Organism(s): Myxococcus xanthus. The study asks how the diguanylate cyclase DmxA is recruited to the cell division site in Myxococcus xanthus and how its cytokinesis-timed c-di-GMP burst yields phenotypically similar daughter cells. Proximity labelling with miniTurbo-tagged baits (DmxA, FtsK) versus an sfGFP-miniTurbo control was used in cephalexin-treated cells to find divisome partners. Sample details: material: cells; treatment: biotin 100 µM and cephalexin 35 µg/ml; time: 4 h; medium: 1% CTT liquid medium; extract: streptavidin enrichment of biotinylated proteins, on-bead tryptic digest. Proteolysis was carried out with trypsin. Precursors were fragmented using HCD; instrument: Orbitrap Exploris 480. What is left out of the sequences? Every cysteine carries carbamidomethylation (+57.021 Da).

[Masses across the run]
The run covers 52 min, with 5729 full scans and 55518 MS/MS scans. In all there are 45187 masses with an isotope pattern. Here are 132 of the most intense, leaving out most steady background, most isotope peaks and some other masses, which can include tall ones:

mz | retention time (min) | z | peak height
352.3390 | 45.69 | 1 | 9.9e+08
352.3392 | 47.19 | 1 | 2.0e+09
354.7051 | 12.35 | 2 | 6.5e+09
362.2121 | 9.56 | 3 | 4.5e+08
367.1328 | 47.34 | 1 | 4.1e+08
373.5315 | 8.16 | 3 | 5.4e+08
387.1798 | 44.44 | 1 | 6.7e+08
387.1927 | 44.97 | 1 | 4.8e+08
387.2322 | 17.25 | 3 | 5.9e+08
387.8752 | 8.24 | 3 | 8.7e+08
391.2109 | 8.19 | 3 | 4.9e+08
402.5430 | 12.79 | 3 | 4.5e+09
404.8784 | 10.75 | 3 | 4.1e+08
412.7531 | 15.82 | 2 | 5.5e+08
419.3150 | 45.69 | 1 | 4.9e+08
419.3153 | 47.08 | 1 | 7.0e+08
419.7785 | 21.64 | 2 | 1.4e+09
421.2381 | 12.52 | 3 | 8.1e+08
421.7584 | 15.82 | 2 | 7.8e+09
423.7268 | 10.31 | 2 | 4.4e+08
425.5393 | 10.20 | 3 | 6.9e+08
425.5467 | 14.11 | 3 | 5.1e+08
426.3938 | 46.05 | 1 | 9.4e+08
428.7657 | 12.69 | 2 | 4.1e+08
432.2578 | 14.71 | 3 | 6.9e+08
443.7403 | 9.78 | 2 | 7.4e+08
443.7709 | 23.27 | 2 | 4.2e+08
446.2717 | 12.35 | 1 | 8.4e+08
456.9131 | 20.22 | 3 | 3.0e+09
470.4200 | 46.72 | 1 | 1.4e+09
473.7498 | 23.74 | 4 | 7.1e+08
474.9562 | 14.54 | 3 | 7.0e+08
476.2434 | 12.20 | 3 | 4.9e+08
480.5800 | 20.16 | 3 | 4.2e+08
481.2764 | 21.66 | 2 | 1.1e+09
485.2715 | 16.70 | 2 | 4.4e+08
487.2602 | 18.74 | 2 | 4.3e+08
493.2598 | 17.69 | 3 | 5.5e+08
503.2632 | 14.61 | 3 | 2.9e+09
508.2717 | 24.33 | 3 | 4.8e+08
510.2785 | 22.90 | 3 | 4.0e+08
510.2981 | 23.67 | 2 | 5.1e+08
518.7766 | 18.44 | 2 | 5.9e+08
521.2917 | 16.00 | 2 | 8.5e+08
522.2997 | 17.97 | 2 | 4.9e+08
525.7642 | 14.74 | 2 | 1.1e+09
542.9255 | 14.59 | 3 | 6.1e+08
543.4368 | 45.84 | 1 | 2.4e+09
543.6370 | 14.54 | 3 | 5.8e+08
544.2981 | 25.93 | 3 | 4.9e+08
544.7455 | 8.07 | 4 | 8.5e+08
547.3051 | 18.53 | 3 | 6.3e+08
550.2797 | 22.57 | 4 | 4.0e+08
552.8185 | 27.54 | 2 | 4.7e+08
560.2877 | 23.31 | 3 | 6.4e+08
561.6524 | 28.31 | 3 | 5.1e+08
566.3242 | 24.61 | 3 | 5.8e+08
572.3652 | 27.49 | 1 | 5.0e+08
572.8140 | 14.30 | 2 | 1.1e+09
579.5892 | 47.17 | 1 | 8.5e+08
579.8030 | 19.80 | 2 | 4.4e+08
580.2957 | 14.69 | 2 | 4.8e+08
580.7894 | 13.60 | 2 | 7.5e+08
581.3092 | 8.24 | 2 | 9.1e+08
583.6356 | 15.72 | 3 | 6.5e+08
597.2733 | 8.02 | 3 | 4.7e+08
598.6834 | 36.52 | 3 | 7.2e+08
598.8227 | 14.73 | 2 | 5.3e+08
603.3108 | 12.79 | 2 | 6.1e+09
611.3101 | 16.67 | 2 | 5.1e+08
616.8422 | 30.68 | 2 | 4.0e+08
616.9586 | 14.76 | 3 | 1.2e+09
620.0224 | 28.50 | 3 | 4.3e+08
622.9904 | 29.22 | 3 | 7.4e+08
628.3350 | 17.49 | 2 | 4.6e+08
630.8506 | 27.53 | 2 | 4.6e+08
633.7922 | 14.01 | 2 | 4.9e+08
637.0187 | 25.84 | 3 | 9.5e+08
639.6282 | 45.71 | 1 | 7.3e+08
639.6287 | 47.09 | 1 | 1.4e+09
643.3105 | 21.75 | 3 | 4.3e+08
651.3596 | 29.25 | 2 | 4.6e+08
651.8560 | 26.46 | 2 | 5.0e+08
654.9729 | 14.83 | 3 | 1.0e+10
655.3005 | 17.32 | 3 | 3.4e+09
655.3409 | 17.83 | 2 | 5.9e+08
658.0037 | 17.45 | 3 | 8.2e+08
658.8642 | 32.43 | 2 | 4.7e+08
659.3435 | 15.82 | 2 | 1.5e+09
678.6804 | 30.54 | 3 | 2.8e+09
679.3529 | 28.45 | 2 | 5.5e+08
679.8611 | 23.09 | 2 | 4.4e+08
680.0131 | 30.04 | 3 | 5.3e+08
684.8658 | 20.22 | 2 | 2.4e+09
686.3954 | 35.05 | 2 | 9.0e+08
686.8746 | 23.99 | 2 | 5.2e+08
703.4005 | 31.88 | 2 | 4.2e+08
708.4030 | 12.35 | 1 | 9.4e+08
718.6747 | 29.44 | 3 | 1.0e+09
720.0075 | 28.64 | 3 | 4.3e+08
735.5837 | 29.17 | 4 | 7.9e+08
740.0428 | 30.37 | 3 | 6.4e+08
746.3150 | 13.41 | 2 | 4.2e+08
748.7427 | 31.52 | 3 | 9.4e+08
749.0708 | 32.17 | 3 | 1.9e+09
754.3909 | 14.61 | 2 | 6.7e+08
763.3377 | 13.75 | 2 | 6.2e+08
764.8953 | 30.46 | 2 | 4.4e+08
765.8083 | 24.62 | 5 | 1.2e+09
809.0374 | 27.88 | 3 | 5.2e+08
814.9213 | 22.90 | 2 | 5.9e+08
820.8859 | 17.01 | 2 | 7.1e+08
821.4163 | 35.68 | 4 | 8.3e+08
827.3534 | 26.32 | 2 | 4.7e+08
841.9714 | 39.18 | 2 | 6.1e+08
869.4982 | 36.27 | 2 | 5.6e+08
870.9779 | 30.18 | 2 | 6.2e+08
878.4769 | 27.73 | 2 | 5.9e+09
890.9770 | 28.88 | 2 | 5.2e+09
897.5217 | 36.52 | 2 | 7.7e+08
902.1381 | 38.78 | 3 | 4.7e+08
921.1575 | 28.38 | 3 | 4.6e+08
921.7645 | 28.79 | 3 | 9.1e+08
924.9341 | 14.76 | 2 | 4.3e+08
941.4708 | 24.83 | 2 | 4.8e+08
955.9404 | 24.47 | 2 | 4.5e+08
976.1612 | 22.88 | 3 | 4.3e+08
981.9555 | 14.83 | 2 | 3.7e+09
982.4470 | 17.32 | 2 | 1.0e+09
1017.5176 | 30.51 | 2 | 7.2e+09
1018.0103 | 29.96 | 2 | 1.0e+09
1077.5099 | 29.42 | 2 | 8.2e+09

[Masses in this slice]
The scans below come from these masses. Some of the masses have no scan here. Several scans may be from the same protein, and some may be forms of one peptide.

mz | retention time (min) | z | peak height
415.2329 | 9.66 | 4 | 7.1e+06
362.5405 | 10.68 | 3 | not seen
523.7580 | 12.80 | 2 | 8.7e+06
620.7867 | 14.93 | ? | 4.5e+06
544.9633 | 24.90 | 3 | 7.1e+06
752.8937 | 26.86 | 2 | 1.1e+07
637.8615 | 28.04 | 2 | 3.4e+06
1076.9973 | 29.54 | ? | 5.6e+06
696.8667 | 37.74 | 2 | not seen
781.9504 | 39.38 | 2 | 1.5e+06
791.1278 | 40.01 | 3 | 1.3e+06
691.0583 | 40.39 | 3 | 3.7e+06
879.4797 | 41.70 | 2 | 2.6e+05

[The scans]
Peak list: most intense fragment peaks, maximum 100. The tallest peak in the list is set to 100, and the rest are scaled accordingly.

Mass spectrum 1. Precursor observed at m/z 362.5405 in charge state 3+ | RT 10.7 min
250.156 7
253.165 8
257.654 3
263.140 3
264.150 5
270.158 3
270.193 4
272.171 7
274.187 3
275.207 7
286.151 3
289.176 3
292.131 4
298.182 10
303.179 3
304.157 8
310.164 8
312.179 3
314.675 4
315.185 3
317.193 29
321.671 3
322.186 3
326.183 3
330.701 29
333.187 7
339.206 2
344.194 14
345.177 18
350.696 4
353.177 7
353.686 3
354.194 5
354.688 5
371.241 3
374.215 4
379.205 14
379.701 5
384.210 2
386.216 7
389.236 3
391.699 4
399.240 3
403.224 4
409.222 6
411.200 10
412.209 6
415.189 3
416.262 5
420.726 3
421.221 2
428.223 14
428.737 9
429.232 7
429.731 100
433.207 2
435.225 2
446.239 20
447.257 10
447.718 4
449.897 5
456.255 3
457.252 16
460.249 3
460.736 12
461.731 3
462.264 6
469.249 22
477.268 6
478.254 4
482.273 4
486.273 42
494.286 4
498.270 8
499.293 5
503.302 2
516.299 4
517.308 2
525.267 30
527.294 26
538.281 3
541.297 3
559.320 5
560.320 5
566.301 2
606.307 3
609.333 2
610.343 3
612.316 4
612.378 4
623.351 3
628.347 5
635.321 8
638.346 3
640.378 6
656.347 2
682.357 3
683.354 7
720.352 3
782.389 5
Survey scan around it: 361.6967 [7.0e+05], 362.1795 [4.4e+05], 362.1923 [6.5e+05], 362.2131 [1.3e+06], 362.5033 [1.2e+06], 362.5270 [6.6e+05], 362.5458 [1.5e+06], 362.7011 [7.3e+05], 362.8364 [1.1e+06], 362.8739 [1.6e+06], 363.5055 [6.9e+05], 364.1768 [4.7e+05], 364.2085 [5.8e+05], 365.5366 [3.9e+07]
Peptide call: IREQLEAAR
Estimated confidence: confident, 99%
Ions assigned: 317.193 [y3], 446.239 [y4], 559.320 [y5], 344.194 [y6^2], 270.193 [b2], 399.240 [b3], 527.294 [b4], 264.150 [b4^2], 640.378 [b5], 420.726 [b7^2], 456.255 [b8^2], 428.223 [y4-H2O], 478.254 [y8-NH3^2], 253.165 [b2-NH3], 623.351 [b5-NH3], 312.179 [b5-NH3^2], 371.241 [a3]

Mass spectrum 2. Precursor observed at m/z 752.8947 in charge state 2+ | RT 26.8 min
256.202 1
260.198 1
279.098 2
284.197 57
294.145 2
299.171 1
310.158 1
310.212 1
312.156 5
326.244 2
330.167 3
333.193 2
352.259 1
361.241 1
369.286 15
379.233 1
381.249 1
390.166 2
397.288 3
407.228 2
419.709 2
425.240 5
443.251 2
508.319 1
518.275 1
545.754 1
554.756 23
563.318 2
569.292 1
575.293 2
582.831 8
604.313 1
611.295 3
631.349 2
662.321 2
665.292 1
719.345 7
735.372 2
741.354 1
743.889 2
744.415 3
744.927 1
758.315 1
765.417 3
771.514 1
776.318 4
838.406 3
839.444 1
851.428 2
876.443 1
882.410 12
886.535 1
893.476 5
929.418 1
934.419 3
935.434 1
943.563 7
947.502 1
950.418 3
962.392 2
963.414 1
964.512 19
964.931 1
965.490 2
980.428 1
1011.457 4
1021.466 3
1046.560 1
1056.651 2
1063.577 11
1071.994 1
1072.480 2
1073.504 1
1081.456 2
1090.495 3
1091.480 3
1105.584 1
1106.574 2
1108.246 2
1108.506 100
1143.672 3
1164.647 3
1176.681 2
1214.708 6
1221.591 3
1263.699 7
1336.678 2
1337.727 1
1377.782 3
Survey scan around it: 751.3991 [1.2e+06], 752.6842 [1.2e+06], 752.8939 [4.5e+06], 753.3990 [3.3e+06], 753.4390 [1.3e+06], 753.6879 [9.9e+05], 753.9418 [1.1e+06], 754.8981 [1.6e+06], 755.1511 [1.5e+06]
Peptide call: LGLIPEYGSGGQWK
Estimated confidence: confident, 99%
Ions assigned: 333.193 [y2], 518.275 [y4], 575.293 [y5], 662.321 [y6], 719.345 [y7], 882.410 [y8], 1011.457 [y9], 1108.506 [y10], 554.756 [y10^2], 1221.591 [y11], 611.295 [y11^2], 284.197 [b3], 397.288 [b4], 1090.495 [y10-H2O], 1091.480 [y10-NH3], 545.754 [y10-H2O^2], 256.202 [a3], 369.286 [a4], 743.889 [precursor-H2O^2], 381.249 [int(GLIP)], 390.166 [int(PEY)]
Further peaks fit a co-eluting peptide: EISLVAQEQFTLK (2+), giving 260.198 [y2], 330.167 [b3], 443.251 [b4], 765.417 [y6], 893.476 [y7], 964.512 [y8], 1063.577 [y9], 1263.699 [y11]

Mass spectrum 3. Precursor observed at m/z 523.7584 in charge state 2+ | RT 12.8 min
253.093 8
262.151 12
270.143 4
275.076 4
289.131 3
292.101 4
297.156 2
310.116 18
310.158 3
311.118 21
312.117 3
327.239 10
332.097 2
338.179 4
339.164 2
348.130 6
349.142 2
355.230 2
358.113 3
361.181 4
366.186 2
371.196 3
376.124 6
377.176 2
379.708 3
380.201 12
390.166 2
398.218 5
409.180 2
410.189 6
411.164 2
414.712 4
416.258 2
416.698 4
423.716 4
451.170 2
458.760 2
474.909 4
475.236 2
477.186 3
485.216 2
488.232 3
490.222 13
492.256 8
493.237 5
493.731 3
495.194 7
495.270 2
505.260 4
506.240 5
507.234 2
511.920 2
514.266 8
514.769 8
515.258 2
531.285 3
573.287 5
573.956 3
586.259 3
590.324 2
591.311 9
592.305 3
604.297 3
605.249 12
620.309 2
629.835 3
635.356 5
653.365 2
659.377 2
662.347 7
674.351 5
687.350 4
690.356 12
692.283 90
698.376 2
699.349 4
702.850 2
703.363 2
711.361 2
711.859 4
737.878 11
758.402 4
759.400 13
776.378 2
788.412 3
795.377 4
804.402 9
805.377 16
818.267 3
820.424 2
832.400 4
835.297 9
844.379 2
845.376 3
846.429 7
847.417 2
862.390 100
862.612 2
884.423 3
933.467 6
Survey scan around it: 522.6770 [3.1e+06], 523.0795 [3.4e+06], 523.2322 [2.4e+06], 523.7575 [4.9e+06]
Peptide call: ALGISDEDAR
Estimated confidence: confident, 99%
Ions assigned: 361.181 [y3], 490.222 [y4], 605.249 [y5], 692.283 [y6], 805.377 [y7], 862.390 [y8], 488.232 [y9^2], 355.230 [b4], 844.379 [y8-H2O], 845.376 [y8-NH3], 327.239 [a4]

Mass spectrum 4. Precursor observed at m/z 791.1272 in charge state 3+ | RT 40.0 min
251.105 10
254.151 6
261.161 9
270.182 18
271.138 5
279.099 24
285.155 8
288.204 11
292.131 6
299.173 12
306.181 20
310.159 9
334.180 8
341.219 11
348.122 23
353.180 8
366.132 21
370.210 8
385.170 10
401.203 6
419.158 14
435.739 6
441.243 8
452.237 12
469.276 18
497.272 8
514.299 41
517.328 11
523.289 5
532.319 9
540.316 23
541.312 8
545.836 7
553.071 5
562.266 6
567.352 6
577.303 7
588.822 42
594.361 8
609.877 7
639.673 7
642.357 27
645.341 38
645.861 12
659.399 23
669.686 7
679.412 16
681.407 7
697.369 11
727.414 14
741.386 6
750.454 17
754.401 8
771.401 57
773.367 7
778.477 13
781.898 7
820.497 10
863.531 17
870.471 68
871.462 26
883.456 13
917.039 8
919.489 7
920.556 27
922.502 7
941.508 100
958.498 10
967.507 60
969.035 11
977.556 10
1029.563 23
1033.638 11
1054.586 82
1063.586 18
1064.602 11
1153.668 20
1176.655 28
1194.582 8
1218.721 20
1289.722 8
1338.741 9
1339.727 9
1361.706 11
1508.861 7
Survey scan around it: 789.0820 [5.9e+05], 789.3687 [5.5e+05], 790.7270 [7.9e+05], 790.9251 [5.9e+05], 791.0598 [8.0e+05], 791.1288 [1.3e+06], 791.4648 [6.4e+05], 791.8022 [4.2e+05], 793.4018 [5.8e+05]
Peptide call: VAVAQAPLLGLGQVLAVEQPELR
Estimated confidence: confident, 99%
Ions assigned: 288.204 [y2], 514.299 [y4], 642.357 [y5], 771.401 [y6], 870.471 [y7], 435.739 [y7^2], 941.508 [y8], 1054.586 [y9], 1153.668 [y10], 1338.741 [y12], 1508.861 [y14], 270.182 [b3], 341.219 [b4], 469.276 [b5], 540.316 [b6], 750.454 [b8], 863.531 [b9], 920.556 [b10], 1033.638 [b11], 1218.721 [b13], 497.272 [y4-NH3], 523.289 [b6-NH3], 271.138 [int(AQA)], 285.155 [int(GQV)], 299.173 [int(VAQ)], 370.210 [int(AVAQ)]

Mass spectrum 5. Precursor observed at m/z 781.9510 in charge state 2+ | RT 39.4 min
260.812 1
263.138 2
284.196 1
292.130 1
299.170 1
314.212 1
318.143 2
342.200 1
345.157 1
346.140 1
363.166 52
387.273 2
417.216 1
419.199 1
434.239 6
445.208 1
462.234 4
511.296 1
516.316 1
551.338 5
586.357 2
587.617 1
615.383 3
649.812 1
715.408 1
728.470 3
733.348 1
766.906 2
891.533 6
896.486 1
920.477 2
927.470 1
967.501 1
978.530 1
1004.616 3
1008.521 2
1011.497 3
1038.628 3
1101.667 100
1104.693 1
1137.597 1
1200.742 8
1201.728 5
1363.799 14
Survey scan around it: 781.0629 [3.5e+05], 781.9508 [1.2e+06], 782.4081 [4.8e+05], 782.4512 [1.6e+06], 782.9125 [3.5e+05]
Peptide call: AQYVPLYLVELVR
Estimated confidence: confident, 99%
Ions assigned: 387.273 [y3], 516.316 [y4], 615.383 [y5], 728.470 [y6], 891.533 [y7], 1004.616 [y8], 1101.667 [y9], 551.338 [y9^2], 1200.742 [y10], 1363.799 [y11], 363.166 [b3], 462.234 [b4], 345.157 [b3-H2O], 346.140 [b3-NH3], 445.208 [b4-NH3], 434.239 [a4], 263.138 [int(YV)], 292.130 [int(QY)], 342.200 [int(LVE)], 586.357 [int(PLYLV)], 715.408 [int(PLYLVE)]

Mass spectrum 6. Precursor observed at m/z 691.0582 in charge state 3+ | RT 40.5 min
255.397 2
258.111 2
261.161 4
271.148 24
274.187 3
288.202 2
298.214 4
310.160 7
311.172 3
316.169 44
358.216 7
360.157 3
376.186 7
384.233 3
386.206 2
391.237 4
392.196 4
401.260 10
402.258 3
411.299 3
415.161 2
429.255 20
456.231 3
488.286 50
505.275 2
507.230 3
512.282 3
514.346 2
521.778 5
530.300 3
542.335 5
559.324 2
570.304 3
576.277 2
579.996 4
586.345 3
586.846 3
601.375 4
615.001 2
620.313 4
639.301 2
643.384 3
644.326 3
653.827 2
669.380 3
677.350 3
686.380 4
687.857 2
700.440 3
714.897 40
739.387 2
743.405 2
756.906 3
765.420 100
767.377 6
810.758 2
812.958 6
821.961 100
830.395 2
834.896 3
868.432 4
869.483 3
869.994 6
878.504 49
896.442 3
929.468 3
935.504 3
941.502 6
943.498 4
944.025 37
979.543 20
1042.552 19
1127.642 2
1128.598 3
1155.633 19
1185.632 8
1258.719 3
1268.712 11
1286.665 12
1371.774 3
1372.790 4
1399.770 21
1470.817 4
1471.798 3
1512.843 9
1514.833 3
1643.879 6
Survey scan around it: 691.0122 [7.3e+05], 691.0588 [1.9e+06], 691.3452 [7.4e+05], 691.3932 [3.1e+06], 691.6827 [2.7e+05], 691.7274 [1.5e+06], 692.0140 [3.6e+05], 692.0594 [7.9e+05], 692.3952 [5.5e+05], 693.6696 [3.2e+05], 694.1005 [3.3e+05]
Peptide call: LAMLLTGAESLRDVIPFPK
Estimated confidence: confident, 99%
Ions assigned: 391.237 [y3], 488.286 [y4], 601.375 [y5], 700.440 [y6], 586.345 [y10^2], 1371.774 [y12], 714.897 [y13^2], 765.420 [y14^2], 821.961 [y15^2], 878.504 [y16^2], 944.025 [y17^2], 979.543 [y18^2], 316.169 [b3], 429.255 [b4], 542.335 [b5], 643.384 [b6], 756.906 [y14-NH3^2], 812.958 [y15-H2O^2], 869.994 [y16-NH3^2], 935.504 [y17-NH3^2], 401.260 [a4], 514.346 [a5], 258.111 [int(GAE)], 358.216 [int(MLL)], 586.846 [y10^2 isotope]

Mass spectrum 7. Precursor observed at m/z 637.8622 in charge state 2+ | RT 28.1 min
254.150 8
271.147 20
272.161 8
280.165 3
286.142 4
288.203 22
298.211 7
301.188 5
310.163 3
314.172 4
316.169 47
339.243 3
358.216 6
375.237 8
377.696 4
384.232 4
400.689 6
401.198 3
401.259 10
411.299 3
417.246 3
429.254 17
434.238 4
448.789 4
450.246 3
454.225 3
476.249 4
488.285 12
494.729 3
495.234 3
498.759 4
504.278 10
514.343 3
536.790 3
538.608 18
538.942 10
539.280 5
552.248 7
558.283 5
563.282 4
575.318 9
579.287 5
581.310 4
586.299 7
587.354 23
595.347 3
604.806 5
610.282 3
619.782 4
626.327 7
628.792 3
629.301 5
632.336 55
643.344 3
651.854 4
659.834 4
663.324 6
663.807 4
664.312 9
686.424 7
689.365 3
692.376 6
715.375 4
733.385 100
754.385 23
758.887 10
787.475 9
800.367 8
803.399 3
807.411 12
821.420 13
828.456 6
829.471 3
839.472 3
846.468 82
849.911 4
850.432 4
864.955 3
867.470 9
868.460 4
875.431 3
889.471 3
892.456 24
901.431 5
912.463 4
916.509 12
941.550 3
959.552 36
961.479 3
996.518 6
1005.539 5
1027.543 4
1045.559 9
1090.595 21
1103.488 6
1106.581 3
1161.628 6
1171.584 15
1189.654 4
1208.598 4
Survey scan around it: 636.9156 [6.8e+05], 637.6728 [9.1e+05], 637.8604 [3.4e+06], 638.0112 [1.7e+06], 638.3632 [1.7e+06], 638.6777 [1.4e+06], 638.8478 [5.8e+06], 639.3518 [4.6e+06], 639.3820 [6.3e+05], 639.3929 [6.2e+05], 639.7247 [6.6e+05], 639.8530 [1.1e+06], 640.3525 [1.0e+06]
Relative to scan 6, the neutral mass is about 796.44 Da lighter. The peaks in common include that scan's b3 and b4. Shifted by that mass: that scan's y12 to 575.318 (y5 here).
Peptide call: LAMLLTGAESLR
Estimated confidence: confident, 99%
Ions assigned: 288.203 [y2], 375.237 [y3], 504.278 [y4], 575.318 [y5], 632.336 [y6], 733.385 [y7], 846.468 [y8], 959.552 [y9], 1090.595 [y10], 1161.628 [y11], 316.169 [b3], 429.254 [b4], 558.283 [y5-NH3], 715.375 [y7-H2O], 828.456 [y8-H2O], 941.550 [y9-H2O], 536.790 [y10-H2O^2], 401.259 [a4], 358.216 [int(MLL)]
Further peaks fit a co-eluting peptide: GLTIAELEFQR (2+), giving 272.161 [b3], 450.246 [y3], 579.287 [y4], 692.376 [y5], 821.420 [y6], 892.456 [y7], 1005.539 [y8], 1106.581 [y9]

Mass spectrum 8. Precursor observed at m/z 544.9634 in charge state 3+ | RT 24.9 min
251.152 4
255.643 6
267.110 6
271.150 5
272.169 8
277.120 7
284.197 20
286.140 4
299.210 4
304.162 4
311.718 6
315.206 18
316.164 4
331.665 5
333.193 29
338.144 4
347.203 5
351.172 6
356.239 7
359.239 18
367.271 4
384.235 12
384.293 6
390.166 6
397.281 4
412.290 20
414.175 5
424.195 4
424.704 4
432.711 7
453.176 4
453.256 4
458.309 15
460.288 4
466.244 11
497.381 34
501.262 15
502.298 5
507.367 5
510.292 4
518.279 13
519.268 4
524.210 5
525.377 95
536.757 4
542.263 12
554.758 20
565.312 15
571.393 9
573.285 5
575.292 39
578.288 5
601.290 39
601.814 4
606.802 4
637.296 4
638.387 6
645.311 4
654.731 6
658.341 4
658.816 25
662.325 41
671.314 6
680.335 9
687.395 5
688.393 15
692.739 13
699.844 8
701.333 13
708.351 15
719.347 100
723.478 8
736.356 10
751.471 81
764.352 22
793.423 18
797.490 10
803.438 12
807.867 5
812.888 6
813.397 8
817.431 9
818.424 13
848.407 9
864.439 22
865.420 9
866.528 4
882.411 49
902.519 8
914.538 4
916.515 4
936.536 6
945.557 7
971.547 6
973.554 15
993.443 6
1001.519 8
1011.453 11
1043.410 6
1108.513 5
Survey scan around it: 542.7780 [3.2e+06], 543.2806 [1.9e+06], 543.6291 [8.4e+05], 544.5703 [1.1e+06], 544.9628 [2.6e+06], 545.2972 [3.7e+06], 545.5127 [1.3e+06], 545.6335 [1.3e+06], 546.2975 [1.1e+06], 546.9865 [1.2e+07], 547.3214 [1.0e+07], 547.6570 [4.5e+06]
Relative to scan 2, this peptide measures about 128.09 Da heavier. Recurring here: scan 2's y4, y5, y6, y7, y8, y9, y10 and y10^2. Shifted by that mass: that scan's b3 to 412.290 (b4 here), b4 to 525.377 (b5 here).
Peptide call: KLGLIPEYGSGGQWK
Estimated confidence: confident, 99%
Ions assigned: 333.193 [y2], 518.279 [y4], 575.292 [y5], 662.325 [y6], 331.665 [y6^2], 719.347 [y7], 882.411 [y8], 1011.453 [y9], 1108.513 [y10], 554.758 [y10^2], 299.210 [b3], 412.290 [b4], 525.377 [b5], 311.718 [b6^2], 751.471 [b7], 914.538 [b8], 971.547 [b9], 316.164 [y2-NH3], 645.311 [y6-NH3], 701.333 [y7-H2O], 351.172 [y7-H2O^2], 432.711 [y8-H2O^2], 993.443 [y9-H2O], 507.367 [b5-H2O], 497.381 [a5], 723.478 [a7], 284.197 [int(LGL)], 390.166 [int(PEY)], 397.281 [int(LGLI)]
Further peaks fit a co-eluting peptide: RGGICGYVDAEHALDVGYAR (4+), giving 271.150 [b3], 384.235 [b4], 466.244 [y4], 565.312 [y5], 601.290 [b6], 680.335 [y6], 764.352 [b7], 793.423 [y7], 1001.519 [y9]

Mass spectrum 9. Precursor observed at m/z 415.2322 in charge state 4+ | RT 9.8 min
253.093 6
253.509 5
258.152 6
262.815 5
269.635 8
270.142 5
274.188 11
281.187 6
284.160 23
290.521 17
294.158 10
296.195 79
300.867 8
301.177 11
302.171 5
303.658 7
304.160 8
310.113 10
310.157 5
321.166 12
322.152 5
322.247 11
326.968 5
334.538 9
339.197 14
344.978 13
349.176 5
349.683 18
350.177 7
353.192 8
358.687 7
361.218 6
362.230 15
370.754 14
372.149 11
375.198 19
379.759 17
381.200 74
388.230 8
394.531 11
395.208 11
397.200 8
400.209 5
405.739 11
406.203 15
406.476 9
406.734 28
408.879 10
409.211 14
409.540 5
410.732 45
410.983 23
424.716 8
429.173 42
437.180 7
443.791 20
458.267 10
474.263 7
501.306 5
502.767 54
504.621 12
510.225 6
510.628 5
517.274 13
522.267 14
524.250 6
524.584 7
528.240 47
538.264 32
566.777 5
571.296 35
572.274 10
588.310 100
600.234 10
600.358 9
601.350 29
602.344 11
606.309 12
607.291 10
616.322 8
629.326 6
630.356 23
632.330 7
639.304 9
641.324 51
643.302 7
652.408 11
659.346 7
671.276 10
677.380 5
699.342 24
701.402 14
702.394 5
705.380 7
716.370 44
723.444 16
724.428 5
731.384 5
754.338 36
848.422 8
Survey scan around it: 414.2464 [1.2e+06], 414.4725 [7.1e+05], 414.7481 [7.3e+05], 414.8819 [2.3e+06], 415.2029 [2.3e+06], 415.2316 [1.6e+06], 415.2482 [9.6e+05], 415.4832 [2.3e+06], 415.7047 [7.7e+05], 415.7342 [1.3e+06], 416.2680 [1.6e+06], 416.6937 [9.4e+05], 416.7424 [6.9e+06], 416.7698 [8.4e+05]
Peptide call: no reliable match

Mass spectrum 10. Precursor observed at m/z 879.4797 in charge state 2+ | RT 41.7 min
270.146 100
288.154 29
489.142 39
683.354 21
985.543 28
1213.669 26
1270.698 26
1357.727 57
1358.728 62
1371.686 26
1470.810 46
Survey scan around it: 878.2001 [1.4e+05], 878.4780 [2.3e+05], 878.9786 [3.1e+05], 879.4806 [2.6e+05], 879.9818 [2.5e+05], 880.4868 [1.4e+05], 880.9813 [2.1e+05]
Peptide call: STVLSGDIDALESLLPK
Estimated confidence: probable, 90%
Ions assigned: 985.543 [y9], 1213.669 [y11], 1270.698 [y12], 1357.727 [y13], 1470.810 [y14], 288.154 [b3], 270.146 [b3-H2O], 1358.728 [y13 isotope]

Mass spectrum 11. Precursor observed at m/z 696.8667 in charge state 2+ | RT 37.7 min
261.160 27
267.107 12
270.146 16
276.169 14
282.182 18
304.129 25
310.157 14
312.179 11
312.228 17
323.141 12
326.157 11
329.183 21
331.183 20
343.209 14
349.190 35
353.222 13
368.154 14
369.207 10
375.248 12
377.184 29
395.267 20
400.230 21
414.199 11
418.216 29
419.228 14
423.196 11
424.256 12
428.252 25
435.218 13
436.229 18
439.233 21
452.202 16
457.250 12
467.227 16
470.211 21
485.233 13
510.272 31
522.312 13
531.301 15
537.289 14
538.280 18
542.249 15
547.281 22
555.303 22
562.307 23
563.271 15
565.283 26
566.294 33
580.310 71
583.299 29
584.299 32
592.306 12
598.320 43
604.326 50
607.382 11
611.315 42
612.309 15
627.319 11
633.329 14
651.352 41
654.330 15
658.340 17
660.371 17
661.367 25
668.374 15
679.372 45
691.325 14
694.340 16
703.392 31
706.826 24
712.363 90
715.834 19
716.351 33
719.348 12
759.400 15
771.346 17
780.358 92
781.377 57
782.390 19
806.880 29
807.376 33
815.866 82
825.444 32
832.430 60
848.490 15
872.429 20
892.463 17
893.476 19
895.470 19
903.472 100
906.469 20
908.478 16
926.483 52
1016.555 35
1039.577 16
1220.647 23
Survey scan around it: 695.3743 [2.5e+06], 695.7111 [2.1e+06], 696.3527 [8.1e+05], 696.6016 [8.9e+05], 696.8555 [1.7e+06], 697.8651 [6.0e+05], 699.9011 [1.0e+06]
Peptide call: ATGFIAEVGAMLGR
Estimated confidence: probable, 90%
Ions assigned: 604.326 [y6], 703.392 [y7], 832.430 [y8], 903.472 [y9], 1016.555 [y10], 1220.647 [y12], 377.184 [b4]
Further peaks fit a co-eluting peptide: EHGLSPDHIDITDEALLTLTTAYTR (4+), giving 267.107 [b2], 276.169 [y2], 439.233 [y3], 611.315 [y5], 712.363 [y6], 825.444 [y7], 1039.577 [y9]

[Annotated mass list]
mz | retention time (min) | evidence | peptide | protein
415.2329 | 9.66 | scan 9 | unknown | -
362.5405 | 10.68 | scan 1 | IREQLEAAR | Polyketide synthase type I (Q1D3S5)
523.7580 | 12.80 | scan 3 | ALGISDEDAR | aspS
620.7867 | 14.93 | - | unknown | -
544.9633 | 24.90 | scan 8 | KLGLIPEYGSGGQWK | aspS
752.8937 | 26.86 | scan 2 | LGLIPEYGSGGQWK | aspS
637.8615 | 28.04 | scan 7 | LAMLLTGAESLR | aspS
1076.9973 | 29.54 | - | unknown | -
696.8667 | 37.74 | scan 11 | ATGFIAEVGAMLGR | Polyketide synthase type I (Q1D3S5)
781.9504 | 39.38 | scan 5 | AQYVPLYLVELVR | pknD2
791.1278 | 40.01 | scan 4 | VAVAQAPLLGLGQVLAVEQPELR | Polyketide synthase type I (Q1D3S5)
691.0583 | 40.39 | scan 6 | LAMLLTGAESLRDVIPFPK | aspS
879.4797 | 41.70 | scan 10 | STVLSGDIDALESLLPK | Polyketide synthase type I (Q1D3S5)

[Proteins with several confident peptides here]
- Scans 1, 4, 10 and 11: 4 peptides of Polyketide synthase type I (MXAN_4530, Q1D3S5). These scans cover residues 112-125, 1271-1287, 1932-1954 and 2279-2287 of its 2417 residues.
- Scans 2, 3, 6, 7 and 8: 5 peptides of Aspartate--tRNA(Asp/Asn) ligase (aspS, Q1D3C3). These scans cover residues 427-441, 518-527 and 554-572 of its 606 residues.